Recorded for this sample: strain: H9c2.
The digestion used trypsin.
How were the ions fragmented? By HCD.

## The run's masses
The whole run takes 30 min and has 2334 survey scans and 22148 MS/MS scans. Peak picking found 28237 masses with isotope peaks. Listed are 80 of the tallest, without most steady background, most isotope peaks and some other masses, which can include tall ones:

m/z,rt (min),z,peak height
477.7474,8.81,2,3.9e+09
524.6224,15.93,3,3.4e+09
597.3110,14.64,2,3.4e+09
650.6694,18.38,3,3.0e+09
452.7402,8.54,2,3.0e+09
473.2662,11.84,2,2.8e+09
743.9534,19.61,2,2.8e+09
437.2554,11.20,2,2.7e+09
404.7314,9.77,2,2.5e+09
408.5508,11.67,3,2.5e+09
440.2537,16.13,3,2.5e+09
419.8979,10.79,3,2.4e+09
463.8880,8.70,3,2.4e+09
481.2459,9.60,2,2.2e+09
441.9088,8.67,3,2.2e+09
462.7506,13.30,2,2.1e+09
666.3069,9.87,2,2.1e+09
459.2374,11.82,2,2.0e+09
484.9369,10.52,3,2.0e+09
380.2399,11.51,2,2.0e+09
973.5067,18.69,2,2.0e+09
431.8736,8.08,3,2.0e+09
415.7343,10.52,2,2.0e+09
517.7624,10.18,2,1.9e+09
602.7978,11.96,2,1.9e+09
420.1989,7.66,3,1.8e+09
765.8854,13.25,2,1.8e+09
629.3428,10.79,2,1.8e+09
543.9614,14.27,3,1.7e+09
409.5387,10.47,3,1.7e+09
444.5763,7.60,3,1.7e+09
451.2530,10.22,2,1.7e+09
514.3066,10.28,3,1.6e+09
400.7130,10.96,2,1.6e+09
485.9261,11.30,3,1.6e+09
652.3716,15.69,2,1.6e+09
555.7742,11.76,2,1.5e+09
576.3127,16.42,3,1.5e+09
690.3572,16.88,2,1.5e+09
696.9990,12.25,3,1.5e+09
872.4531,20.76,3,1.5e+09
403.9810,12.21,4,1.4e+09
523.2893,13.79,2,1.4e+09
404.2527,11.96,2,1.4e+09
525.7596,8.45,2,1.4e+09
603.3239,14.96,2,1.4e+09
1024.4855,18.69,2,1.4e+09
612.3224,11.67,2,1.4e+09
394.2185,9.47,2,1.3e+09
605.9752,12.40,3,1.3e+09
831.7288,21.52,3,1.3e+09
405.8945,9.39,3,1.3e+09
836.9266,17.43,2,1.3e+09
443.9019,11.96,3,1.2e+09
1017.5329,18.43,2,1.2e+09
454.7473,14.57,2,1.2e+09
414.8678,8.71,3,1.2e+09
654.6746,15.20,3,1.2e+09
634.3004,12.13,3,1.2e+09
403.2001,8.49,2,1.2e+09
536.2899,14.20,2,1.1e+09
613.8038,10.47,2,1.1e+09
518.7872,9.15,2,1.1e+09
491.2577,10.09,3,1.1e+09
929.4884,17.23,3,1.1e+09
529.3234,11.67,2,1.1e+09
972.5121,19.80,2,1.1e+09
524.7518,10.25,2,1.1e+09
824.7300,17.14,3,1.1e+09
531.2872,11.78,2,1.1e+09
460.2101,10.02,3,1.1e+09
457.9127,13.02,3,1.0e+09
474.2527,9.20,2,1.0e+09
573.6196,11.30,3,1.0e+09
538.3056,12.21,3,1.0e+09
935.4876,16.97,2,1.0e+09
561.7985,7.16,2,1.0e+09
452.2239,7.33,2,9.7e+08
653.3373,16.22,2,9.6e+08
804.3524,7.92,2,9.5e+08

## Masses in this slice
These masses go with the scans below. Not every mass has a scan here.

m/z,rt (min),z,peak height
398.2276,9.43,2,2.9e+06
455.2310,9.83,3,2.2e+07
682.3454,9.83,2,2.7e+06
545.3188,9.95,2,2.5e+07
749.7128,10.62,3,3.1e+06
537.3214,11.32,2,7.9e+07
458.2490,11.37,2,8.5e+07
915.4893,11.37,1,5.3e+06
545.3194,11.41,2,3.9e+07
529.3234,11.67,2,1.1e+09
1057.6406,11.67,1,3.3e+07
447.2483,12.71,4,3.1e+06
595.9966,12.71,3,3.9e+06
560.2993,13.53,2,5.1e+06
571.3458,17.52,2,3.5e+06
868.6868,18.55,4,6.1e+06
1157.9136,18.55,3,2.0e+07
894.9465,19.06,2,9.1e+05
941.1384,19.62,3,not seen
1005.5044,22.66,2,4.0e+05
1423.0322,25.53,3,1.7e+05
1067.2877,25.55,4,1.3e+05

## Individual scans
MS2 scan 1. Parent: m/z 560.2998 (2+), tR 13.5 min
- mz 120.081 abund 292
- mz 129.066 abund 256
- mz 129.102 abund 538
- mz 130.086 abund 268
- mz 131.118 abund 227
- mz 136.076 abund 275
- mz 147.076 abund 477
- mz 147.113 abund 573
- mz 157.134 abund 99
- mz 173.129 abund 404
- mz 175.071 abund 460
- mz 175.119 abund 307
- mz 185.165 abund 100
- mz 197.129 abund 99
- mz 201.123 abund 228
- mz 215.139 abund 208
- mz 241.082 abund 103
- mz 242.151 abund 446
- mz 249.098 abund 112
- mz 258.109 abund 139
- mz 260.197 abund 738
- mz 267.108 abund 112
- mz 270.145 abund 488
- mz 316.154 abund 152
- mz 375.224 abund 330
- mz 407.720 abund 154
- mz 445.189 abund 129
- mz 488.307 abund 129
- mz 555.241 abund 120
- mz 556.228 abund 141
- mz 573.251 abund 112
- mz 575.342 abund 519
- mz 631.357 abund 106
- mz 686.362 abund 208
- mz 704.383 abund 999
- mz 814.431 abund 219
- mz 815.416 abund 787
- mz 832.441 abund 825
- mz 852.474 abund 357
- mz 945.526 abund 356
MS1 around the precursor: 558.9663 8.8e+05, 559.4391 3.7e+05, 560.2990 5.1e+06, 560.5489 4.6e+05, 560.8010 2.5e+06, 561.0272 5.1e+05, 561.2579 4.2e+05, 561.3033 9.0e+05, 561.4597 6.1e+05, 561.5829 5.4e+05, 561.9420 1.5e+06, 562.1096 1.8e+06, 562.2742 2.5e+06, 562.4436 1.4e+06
Candidate sequences:
- SSLQESLDLK (99%)
Marked peaks: 704.383 = y6, 832.441 = y7, 815.416 = y7-NH3, 260.197 = y2, 147.113 = y1, 129.102 = y1-H2O, 575.342 = y5, 270.145 = b3-H2O, 147.076 = a2, 175.071 = b2, 242.151 = internal LQ, 173.129 = internal SL-CO, 945.526 = y8, 375.224 = y3, 130.086 = y1-NH3, 201.123 = internal SL, 814.431 = y7-H2O, 407.720 = y7-H2O²⁺, 258.109 = internal QE, 488.307 = y4

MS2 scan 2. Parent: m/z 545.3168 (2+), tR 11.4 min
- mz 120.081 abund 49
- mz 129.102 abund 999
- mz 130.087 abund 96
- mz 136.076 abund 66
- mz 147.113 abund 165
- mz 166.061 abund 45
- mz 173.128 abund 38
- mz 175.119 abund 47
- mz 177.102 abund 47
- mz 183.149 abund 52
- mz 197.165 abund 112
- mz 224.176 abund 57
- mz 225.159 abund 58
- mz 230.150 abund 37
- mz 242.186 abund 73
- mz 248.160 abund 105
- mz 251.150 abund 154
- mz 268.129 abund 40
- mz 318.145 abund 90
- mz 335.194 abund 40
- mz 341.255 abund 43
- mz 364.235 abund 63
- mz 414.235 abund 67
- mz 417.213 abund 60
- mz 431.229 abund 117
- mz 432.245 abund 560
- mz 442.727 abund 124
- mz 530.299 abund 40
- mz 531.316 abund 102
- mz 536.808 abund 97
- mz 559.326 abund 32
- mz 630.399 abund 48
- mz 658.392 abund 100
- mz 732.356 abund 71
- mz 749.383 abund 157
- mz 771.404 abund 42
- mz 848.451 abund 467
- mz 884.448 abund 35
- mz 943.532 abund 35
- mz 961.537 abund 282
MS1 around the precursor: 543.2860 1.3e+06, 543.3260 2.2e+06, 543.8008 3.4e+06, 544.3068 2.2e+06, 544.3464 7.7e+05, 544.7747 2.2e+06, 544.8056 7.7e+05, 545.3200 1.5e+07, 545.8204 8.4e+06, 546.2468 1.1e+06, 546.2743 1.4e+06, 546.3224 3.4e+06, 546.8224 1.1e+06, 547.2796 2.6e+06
Candidate sequences:
- KLVW(+31.99)VPSTK (90%)
Marked peaks: 129.102 = y1-H2O, 432.245 = y4, 848.451 = y7, 961.537 = y8, 147.113 = y1, 749.383 = y6, 431.229 = internal LVW(+31.99), 248.160 = y2, 531.316 = y5, 658.392 = b5, 536.808 = precursor-NH3²⁺, 130.087 = y1-NH3, 318.145 = internal VW(+31.99), 242.186 = b2, 732.356 = y6-NH3, 414.235 = y4-H2O, 417.213 = internal VW(+31.99)V, 225.159 = b2-NH3, 224.176 = b2-H2O, 630.399 = a5, 341.255 = b3, 335.194 = y3, 530.299 = internal LVW(+31.99)V, 230.150 = y2-H2O, 943.532 = b8, 559.326 = b4

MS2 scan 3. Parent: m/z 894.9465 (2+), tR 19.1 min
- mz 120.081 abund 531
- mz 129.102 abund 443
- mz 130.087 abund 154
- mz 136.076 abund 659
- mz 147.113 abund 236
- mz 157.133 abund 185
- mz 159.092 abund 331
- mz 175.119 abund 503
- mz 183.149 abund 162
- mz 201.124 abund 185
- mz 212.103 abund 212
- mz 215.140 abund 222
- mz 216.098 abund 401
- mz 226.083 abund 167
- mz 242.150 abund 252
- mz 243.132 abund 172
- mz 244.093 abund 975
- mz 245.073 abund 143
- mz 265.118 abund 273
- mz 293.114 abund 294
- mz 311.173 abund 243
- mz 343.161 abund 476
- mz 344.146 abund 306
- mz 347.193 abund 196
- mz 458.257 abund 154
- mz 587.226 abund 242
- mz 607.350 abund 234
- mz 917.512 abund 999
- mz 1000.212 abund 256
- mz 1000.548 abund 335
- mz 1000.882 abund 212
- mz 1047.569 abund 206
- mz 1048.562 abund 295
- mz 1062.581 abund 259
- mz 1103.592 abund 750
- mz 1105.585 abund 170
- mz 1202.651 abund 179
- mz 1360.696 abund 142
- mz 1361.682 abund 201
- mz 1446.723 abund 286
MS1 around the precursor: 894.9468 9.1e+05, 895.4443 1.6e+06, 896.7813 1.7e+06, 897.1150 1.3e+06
Candidate sequences:
- NEVDEVWPNVFIAEK (99%)
Marked peaks: 917.512 = y8, 244.093 = b2, 1103.592 = y9, 120.081 = F immonium, 343.161 = b3, 129.102 = y1-H2O, 216.098 = a2, 159.092 = W immonium, 344.146 = internal EVD, 1446.723 = y12, 311.173 = internal PNV, 587.226 = b5, 147.113 = y1, 607.350 = y5, 212.103 = internal PN, 347.193 = y3, 1202.651 = y10, 226.083 = b2-H2O, 130.087 = y1-NH3

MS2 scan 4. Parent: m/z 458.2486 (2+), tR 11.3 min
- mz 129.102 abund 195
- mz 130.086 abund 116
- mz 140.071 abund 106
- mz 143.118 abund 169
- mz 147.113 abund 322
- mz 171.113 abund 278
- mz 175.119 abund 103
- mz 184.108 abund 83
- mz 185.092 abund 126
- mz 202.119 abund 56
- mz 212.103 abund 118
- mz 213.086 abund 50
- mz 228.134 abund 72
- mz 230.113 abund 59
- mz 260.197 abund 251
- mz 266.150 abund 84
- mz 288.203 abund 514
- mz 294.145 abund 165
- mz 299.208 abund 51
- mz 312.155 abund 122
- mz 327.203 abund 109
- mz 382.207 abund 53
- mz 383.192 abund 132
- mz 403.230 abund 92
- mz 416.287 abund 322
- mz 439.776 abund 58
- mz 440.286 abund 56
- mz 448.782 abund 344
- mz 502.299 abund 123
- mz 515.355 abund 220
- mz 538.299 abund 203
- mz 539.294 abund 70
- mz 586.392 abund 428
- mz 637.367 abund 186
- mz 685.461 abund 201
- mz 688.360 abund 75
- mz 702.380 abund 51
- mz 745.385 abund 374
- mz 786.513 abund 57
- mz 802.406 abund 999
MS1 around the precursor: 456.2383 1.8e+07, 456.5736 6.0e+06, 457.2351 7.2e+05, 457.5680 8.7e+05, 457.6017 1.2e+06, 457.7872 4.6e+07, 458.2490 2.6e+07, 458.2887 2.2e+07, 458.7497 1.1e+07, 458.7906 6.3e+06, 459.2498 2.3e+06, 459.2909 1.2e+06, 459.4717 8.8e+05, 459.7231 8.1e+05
Candidate sequences:
- LGGGEVDLR (99%)
Marked peaks: 802.406 = y8, 288.203 = y2, 745.385 = y7, 171.113 = b2, 143.118 = a2, 502.299 = y4, 175.119 = y1, 403.230 = y3, 688.360 = y6, 228.134 = b3

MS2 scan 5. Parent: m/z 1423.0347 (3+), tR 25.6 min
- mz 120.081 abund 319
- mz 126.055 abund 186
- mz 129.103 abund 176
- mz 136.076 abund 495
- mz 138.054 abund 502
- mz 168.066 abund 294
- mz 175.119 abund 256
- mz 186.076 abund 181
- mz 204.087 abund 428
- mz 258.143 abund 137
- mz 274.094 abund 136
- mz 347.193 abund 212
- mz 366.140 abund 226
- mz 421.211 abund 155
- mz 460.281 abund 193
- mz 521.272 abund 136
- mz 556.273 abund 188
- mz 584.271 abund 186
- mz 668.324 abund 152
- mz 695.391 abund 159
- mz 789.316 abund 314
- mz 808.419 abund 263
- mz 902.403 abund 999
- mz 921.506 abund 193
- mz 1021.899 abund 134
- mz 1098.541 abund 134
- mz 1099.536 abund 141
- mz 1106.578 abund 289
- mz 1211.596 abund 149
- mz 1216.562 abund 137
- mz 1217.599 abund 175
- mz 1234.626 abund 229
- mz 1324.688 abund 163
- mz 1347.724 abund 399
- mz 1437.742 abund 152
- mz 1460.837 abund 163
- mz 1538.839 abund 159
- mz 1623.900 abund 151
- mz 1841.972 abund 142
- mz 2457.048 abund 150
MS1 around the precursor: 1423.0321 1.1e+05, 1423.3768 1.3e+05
Candidate sequences:
- ASSHQDYIPVLLLVDDFEEQQN(+0.98)TYILQNAINSFIAEK (40%)
- ASSHQDYIPVLLLVDDFEEQQNTYILQNAINSFIAEK via the M+1 peak (20%)
- ASSHQDYIPVLLLVDDFEEQQ(+0.98)NTYILQNAINSFIAEK (15%)
- ASSHQDYIPVLLLVDDFEEQ(+0.98)QNTYILQNAINSFIAEK (15%)
Marked peaks for the first candidate: 902.403 = b8, 136.076 = Y immonium, 1347.724 = y12, 120.081 = F immonium, 789.316 = b7, 1106.578 = y10, 808.419 = y7, 1234.626 = y11, 347.193 = y3, 460.281 = y4, 921.506 = y8, 129.103 = y1-H2O, 1217.599 = y11-NH3, 1324.688 = b12, 1460.837 = y13, 1623.900 = y14, 1211.596 = b11, 1099.536 = b10 isotope, 258.143 = y2-H2O, 1098.541 = b10

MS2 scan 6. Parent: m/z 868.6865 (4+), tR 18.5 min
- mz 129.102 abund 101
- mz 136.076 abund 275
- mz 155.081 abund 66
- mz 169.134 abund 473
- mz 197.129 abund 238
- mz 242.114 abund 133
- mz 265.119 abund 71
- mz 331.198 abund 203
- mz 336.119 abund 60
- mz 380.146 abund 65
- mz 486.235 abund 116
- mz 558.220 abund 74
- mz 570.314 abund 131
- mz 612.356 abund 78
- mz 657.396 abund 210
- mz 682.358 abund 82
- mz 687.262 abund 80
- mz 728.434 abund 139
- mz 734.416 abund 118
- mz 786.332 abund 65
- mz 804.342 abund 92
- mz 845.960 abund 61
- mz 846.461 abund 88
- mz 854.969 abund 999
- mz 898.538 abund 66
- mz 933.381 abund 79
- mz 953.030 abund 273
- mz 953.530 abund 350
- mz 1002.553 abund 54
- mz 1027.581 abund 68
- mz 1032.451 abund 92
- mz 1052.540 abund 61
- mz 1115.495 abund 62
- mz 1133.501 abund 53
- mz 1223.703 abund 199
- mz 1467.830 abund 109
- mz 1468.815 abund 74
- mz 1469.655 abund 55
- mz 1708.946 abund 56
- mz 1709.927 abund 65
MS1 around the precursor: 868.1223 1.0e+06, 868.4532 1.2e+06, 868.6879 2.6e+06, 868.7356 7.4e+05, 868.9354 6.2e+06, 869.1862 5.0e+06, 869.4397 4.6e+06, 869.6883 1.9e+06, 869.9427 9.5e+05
Candidate sequences:
- EEGPYEVEVTYDGVPVPGSPFPVEAVAPTKPSK (90%)
Marked peaks: 854.969 = y17²⁺, 169.134 = internal VP-CO, 953.530 = y19²⁺ isotope, 136.076 = Y immonium, 953.030 = y19²⁺, 197.129 = internal VP, 657.396 = y6, 331.198 = y3, 1223.703 = y12, 728.434 = y7, 242.114 = internal PGS, 570.314 = y17³⁺, 734.416 = y14²⁺, 486.235 = internal PGSPF, 1467.830 = y14, 129.102 = y1-H2O, 1032.451 = b9, 804.342 = b7, 846.461 = y17-NH3²⁺, 687.262 = b6-H2O, 933.381 = b8, 612.356 = y12²⁺, 558.220 = b5-H2O, 265.119 = internal TY, 1027.581 = y10, 898.538 = y9, 155.081 = internal GP, 786.332 = b7-H2O, 380.146 = internal TYD, 1115.495 = b10-H2O, 845.960 = y17-H2O²⁺, 336.119 = internal YDG, 1708.946 = y17, 1002.553 = y20²⁺, 1133.501 = b10

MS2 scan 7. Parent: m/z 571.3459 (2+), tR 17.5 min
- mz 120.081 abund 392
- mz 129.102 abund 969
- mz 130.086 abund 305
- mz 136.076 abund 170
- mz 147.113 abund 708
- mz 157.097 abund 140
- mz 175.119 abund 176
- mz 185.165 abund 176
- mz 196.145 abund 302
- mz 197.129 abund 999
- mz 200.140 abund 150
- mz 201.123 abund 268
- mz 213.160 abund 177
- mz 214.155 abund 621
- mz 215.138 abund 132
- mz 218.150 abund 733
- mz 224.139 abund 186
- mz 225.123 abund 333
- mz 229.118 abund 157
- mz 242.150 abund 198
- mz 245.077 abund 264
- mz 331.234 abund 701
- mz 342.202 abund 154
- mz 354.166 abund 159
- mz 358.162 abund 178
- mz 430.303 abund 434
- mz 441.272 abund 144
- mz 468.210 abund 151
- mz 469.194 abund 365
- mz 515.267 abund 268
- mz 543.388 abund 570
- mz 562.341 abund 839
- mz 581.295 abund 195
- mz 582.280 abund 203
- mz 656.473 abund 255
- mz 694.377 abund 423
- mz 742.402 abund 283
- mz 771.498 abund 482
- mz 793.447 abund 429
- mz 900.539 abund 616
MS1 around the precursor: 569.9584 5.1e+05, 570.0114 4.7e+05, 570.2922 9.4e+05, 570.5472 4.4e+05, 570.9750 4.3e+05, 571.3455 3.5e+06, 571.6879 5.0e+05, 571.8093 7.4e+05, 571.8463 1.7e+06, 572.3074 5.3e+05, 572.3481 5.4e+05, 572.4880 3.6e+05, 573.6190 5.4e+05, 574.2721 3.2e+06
Candidate sequences:
- QLEDILVLAK (99%)
Marked peaks: 129.102 = y1-H2O, 562.341 = precursor-H2O²⁺, 218.150 = y2, 147.113 = y1, 331.234 = y3, 214.155 = a2, 900.539 = y8, 543.388 = y5, 771.498 = y7, 430.303 = y4, 793.447 = b7-H2O, 694.377 = b6-H2O, 469.194 = b4-NH3, 225.123 = b2-NH3, 130.086 = y1-NH3, 201.123 = y2-NH3, 245.077 = internal ED, 656.473 = y6, 582.280 = b5-NH3, 242.150 = b2, 581.295 = b5-H2O, 224.139 = b2-H2O, 358.162 = internal LED, 213.160 = internal LV, 185.165 = internal LV-CO, 354.166 = b3-NH3, 229.118 = internal DI, 342.202 = internal DIL, 468.210 = b4-H2O, 200.140 = y2-H2O, 441.272 = internal DILV

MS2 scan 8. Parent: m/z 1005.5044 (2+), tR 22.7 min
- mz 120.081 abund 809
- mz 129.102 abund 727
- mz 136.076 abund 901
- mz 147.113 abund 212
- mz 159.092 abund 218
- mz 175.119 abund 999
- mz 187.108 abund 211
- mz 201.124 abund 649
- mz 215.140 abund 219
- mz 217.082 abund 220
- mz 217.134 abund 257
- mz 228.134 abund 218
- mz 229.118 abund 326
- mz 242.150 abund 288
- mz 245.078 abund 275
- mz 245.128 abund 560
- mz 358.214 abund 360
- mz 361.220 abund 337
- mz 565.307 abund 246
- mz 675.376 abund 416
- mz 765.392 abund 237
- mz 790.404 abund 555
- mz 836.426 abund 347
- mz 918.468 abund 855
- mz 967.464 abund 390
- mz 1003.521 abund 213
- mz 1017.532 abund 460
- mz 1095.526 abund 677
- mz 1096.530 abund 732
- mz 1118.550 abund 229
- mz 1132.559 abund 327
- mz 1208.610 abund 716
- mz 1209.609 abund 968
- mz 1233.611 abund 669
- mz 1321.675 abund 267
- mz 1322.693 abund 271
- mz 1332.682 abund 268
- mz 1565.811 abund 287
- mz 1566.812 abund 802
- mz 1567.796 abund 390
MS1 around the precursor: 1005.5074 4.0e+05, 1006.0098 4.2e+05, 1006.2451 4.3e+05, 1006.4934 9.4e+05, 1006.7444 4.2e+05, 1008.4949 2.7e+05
Candidate sequences:
- EDLSPFIIQMAAEYVQR (99%)
Marked peaks: 175.119 = y1, 1209.609 = y10 isotope, 136.076 = Y immonium, 120.081 = F immonium, 1096.530 = y9 isotope, 1208.610 = y10, 1095.526 = y9, 967.464 = y8, 358.214 = internal PFI, 836.426 = y7, 1565.811 = y13, 245.078 = b2, 1321.675 = y11, 565.307 = y4, 765.392 = y6, 217.082 = a2

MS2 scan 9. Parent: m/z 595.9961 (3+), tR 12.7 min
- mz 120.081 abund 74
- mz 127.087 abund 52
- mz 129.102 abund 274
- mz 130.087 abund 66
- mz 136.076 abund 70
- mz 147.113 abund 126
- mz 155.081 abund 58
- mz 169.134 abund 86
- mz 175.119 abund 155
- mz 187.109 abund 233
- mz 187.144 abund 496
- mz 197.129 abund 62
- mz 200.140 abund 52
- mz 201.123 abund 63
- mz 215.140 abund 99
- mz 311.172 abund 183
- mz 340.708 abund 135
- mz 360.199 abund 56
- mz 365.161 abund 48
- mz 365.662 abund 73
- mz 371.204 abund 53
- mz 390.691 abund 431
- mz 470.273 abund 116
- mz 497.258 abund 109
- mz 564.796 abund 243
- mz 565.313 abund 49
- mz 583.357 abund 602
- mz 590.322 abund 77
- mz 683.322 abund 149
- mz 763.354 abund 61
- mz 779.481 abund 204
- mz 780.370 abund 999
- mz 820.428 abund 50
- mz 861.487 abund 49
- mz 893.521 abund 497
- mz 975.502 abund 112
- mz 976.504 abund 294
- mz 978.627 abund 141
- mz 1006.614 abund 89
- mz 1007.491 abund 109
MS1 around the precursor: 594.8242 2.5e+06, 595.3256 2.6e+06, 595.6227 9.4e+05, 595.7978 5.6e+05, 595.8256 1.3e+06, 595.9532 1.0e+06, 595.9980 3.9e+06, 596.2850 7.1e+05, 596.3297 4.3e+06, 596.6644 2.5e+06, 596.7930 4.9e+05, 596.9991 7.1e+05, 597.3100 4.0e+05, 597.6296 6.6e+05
Candidate sequences:
- RVDVLPVNLPGEHGQR (50%)
- RVDVIPVNLPGEHGQR (50%)
Marked peaks for the first candidate: 780.370 = y7, 583.357 = b5, 893.521 = b8, 390.691 = y7²⁺, 779.481 = b7, 311.172 = internal PVN, 175.119 = y1, 683.322 = y6, 340.708 = b6²⁺, 470.273 = b4, 497.258 = y4, 1006.614 = b9, 169.134 = internal PV-CO, 590.322 = precursor-NH3³⁺, 120.081 = b2-NH3²⁺, 197.129 = internal PV, 763.354 = y7-NH3, 155.081 = internal PG, 360.199 = y3, 371.204 = b3, 127.087 = internal PG-CO

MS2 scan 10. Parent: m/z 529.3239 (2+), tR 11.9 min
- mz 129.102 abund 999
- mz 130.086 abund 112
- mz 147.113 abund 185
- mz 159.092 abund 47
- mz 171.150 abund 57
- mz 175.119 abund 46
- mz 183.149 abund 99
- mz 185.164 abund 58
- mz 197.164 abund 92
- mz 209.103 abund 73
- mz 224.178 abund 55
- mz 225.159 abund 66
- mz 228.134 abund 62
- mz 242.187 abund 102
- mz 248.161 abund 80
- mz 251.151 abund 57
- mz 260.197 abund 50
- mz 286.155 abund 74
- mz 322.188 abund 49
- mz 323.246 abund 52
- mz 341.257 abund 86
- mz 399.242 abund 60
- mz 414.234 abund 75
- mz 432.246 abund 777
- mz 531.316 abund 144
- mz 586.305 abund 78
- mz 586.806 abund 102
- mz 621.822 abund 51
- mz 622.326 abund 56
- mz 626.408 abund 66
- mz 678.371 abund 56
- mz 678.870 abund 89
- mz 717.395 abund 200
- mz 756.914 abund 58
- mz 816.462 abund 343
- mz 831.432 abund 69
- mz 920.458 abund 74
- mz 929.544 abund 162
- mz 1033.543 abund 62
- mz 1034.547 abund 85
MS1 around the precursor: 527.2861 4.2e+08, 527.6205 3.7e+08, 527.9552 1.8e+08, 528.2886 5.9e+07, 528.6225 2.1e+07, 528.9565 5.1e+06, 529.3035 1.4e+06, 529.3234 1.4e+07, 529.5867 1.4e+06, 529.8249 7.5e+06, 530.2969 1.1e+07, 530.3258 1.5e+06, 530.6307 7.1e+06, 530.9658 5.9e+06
Against scan 2, the neutral mass is about 31.99 Da lighter. Shared peaks include scan 2's b2, b3, y1, y2, y4 and y5. Moved by the same mass: scan 2's b5 to 626.408, y6 to 717.395, y7 to 816.462, y8 to 929.544.
Candidate sequences:
- KLVWVPSTK (99%)
Marked peaks: 129.102 = y1-H2O, 432.246 = y4, 816.462 = y7, 717.395 = y6, 147.113 = y1, 929.544 = y8, 531.316 = y5, 130.086 = y1-NH3, 242.187 = b2, 341.257 = b3, 248.161 = y2, 414.234 = y4-H2O, 286.155 = internal VW, 225.159 = b2-NH3, 626.408 = b5, 399.242 = internal LVW, 224.178 = b2-H2O, 323.246 = b3-H2O, 159.092 = W immonium

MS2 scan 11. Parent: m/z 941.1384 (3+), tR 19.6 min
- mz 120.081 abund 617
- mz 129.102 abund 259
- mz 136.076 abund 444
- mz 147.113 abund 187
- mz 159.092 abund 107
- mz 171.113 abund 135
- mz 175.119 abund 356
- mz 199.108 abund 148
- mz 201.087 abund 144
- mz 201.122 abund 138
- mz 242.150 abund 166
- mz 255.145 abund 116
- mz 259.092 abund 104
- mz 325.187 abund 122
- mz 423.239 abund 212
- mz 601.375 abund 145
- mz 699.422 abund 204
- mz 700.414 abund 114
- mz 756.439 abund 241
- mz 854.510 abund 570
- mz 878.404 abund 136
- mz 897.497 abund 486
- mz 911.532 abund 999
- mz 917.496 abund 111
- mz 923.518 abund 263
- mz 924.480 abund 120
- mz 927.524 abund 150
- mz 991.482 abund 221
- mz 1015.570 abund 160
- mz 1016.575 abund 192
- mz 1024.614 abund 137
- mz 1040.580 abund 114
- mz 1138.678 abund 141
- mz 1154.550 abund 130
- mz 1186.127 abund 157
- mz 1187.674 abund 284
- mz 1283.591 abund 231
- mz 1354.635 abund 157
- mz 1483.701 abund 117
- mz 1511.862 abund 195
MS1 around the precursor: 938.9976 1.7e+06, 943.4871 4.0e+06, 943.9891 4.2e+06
Candidate sequences:
- FTTLDHYIYEAEEANLGPGVVVVER (99%)
Marked peaks: 911.532 = y9, 120.081 = F immonium, 854.510 = y8, 136.076 = Y immonium, 175.119 = y1, 1283.591 = b10, 991.482 = b8, 1354.635 = b11, 601.375 = y5, 201.087 = internal EA, 1024.614 = y10, 878.404 = b7, 171.113 = internal LG, 1154.550 = b9, 325.187 = internal LGPG, 259.092 = internal EE

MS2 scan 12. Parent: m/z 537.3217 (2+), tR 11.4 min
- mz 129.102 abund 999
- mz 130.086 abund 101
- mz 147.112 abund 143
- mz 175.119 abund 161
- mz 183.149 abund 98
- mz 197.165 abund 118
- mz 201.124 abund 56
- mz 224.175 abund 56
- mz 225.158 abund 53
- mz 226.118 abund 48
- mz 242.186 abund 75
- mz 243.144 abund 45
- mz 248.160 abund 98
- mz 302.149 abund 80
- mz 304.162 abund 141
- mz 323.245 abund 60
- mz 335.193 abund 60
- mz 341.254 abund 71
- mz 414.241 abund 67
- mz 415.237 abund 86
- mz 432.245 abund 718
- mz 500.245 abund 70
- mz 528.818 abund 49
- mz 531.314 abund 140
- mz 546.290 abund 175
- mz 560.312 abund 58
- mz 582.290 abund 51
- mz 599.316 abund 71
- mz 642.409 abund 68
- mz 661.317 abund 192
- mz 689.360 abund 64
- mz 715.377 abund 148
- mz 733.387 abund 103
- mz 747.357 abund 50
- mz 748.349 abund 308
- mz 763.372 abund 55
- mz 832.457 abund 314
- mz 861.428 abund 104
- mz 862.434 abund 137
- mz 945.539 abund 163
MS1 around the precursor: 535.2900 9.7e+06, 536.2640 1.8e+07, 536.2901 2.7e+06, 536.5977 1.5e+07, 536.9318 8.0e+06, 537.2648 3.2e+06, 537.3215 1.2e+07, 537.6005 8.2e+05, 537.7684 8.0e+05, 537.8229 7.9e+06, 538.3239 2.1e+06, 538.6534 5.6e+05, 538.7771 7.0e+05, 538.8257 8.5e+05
Against scan 10, this peptide measures about 16.00 Da heavier. Shared peaks include that scan's b2, b3, y1, y2, y4 and y5. Shifted by that mass: scan 10's y6 to 733.387, y7 to 832.457, y8 to 945.539.
Candidate sequences:
- KLVW(+15.99)VPSTK (90%)
Marked peaks: 129.102 = y1-H2O, 432.245 = y4, 832.457 = y7, 945.539 = y8, 715.377 = y6-H2O, 147.112 = y1, 531.314 = y5, 733.387 = y6, 130.086 = y1-NH3, 248.160 = y2, 302.149 = internal VW(+15.99), 242.186 = b2, 341.254 = b3, 335.193 = y3, 323.245 = b3-H2O, 224.175 = b2-H2O, 225.158 = b2-NH3

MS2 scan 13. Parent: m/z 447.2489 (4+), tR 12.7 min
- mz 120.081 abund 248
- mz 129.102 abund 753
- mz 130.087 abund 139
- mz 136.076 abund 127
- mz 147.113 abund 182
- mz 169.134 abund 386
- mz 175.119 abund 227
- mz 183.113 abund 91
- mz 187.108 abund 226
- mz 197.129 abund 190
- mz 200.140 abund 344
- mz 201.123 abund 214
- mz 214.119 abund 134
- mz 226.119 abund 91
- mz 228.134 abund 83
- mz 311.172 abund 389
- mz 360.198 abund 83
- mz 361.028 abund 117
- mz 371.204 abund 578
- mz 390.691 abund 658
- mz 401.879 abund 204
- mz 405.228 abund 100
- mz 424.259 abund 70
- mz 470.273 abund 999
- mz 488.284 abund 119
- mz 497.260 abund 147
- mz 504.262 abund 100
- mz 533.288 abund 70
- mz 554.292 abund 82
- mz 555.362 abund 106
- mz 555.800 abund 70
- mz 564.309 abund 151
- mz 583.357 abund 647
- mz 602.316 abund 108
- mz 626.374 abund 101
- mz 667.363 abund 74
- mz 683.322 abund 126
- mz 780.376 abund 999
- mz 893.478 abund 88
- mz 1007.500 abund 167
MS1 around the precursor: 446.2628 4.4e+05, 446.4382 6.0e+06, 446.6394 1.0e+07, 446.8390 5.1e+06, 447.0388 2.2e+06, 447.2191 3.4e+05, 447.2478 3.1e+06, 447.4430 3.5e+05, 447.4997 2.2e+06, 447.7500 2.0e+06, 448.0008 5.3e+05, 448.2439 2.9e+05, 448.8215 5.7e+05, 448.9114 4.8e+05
Candidate sequences:
- RVDVLPVNLPGEHGQR (50%)
- RVDVIPVNLPGEHGQR (50%)
Marked peaks for the first candidate: 470.273 = b4, 780.376 = y7, 390.691 = y7²⁺, 583.357 = b5, 371.204 = b3, 311.172 = internal PVN, 169.134 = internal PV-CO, 200.140 = internal NL-CO, 120.081 = b2-NH3²⁺, 175.119 = y1, 401.879 = y11³⁺, 197.129 = internal PV, 1007.500 = y9, 497.260 = y4, 214.119 = internal VN, 683.322 = y6, 602.316 = y11²⁺, 555.362 = a5, 360.198 = y3, 228.134 = internal NL, 424.259 = internal LPVN

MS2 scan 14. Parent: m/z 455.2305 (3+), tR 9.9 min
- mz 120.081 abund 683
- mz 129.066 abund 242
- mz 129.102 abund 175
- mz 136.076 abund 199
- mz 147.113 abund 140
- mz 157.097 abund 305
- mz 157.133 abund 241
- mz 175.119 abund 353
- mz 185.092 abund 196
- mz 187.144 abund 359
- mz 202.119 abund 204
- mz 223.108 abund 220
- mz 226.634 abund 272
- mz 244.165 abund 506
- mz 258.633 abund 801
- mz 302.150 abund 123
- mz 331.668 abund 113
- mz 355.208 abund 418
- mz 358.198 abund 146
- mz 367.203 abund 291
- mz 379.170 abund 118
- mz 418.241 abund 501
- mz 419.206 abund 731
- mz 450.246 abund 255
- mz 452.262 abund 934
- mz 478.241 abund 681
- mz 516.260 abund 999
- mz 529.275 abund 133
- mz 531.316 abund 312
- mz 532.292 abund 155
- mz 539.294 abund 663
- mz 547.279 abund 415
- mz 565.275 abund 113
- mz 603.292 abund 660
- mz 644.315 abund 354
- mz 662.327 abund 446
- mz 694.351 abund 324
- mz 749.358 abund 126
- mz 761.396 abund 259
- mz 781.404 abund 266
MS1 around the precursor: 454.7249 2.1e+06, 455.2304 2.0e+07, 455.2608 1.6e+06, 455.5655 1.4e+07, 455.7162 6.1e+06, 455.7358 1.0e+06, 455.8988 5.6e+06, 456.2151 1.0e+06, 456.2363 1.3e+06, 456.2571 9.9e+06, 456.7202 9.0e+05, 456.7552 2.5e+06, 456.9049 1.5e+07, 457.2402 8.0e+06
Candidate sequences:
- GPSHVPSVSPPM(+15.99)R (99%)
Marked peaks: 516.260 = y4, 452.262 = y4-CH4SO, 258.633 = y4²⁺, 419.206 = y3, 478.241 = b5, 539.294 = y5-CH4SO, 603.292 = y5, 662.327 = b7, 355.208 = y3-CH4SO, 644.315 = b7-H2O, 175.119 = y1, 226.634 = y4-CH4SO²⁺, 761.396 = b8, 450.246 = a5, 302.150 = y5²⁺, 379.170 = b4, 331.668 = b7²⁺

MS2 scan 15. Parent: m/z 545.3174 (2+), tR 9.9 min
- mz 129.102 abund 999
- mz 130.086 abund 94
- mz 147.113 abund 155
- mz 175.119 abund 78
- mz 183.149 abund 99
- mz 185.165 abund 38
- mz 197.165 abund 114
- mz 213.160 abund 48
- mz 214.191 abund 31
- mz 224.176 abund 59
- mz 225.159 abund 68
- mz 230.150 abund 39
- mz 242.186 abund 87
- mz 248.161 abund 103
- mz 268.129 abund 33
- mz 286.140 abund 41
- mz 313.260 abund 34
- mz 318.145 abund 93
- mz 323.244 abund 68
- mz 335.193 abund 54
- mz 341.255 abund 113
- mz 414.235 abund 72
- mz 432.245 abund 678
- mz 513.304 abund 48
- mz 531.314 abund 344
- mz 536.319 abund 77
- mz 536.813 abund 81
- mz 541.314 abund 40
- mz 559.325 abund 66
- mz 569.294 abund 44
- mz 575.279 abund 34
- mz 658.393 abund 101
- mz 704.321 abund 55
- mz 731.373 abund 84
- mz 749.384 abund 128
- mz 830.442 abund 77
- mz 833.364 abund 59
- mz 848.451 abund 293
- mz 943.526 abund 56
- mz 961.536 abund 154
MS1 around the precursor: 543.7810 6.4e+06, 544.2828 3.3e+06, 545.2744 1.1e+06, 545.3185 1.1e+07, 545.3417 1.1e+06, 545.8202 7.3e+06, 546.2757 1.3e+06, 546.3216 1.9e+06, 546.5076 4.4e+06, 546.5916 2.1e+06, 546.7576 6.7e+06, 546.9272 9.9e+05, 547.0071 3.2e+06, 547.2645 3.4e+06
The same precursor as scan 2. Recurring here: that scan's y1, y2, y3, y4, y5, y6, y7 and y8.
Candidate sequences:
- KLVW(+31.99)VPSTK (90%)
Marked peaks: 129.102 = y1-H2O, 432.245 = y4, 531.314 = y5, 848.451 = y7, 147.113 = y1, 961.536 = y8, 749.384 = y6, 341.255 = b3, 248.161 = y2, 658.393 = b5, 130.086 = y1-NH3, 318.145 = internal VW(+31.99), 242.186 = b2, 731.373 = y6-H2O, 830.442 = y7-H2O, 536.319 = precursor-H2O²⁺, 414.235 = y4-H2O, 323.244 = b3-H2O, 225.159 = b2-NH3, 559.325 = b4, 224.176 = b2-H2O, 943.526 = b8, 335.193 = y3, 513.304 = y5-H2O, 213.160 = internal LV, 286.140 = internal PST, 541.314 = b4-H2O, 230.150 = y2-H2O, 185.165 = internal LV-CO, 313.260 = a3, 268.129 = internal PST-H2O, 214.191 = a2

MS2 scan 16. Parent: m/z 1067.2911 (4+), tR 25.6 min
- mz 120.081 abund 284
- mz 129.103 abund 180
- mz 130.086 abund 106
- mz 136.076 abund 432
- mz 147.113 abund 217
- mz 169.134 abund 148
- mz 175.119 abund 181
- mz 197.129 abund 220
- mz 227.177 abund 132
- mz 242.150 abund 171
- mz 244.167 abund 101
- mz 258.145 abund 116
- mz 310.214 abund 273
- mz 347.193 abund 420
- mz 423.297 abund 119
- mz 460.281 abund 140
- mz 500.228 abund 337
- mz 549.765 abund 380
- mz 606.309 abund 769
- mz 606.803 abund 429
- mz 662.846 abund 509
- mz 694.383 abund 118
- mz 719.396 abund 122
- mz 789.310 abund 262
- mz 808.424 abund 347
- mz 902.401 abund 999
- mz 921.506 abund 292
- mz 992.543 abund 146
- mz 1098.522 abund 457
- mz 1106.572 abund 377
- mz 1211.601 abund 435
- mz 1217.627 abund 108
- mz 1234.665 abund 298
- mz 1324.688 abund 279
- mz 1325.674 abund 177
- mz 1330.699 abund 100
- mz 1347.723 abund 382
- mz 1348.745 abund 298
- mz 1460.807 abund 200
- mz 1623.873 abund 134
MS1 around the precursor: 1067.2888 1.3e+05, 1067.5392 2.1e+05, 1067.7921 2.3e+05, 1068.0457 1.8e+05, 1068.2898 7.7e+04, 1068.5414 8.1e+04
Candidate sequences:
- ASSHQDYIPVLLLVDDFEEQQNTYILQNAINSFIAEK (99%)
Marked peaks: 902.401 = b8, 606.309 = b11²⁺, 662.846 = b12²⁺, 1098.522 = b10, 1211.601 = b11, 136.076 = Y immonium, 347.193 = y3, 1347.723 = y12, 549.765 = b10²⁺, 1106.572 = y10, 808.424 = y7, 500.228 = b9²⁺, 1234.665 = y11, 921.506 = y8, 120.081 = F immonium, 1324.688 = b12, 310.214 = internal IPV, 789.310 = b7, 197.129 = internal PV, 147.113 = y1, 1460.807 = y13, 129.103 = y1-H2O, 242.150 = internal LQ, 169.134 = internal PV-CO, 992.543 = y9, 460.281 = y4, 1623.873 = y14, 227.177 = internal LL, 719.396 = b13²⁺, 423.297 = internal IPVL, 694.383 = y6, 258.145 = y2-H2O, 1217.627 = y11-NH3, 130.086 = y1-NH3, 1330.699 = y12-NH3

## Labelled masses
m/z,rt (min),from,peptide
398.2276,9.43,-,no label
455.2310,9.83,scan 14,GPSHVPSVSPPM(+15.99)R
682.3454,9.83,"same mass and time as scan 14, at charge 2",GPSHVPSVSPPM(+15.99)R
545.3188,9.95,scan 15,KLVW(+31.99)VPSTK
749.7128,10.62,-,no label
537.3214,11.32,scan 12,KLVW(+15.99)VPSTK
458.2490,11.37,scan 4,LGGGEVDLR
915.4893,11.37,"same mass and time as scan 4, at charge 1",LGGGEVDLR
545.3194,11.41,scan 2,KLVW(+31.99)VPSTK
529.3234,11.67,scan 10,KLVWVPSTK
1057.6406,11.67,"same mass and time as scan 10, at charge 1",KLVWVPSTK
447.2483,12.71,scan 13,RVDVLPVNLPGEHGQR (I or L uncertain)
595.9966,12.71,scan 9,RVDVLPVNLPGEHGQR (I or L uncertain)
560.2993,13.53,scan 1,SSLQESLDLK
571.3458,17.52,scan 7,QLEDILVLAK
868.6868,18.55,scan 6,EEGPYEVEVTYDGVPVPGSPFPVEAVAPTKPSK
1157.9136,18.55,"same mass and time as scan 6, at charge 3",EEGPYEVEVTYDGVPVPGSPFPVEAVAPTKPSK
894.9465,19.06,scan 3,NEVDEVWPNVFIAEK
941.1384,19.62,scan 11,FTTLDHYIYEAEEANLGPGVVVVER
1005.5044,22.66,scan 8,EDLSPFIIQMAAEYVQR
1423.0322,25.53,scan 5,ASSHQDYIPVLLLVDDFEEQQN(+0.98)TYILQNAINSFIAEK (uncertain)
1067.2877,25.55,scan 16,ASSHQDYIPVLLLVDDFEEQQNTYILQNAINSFIAEK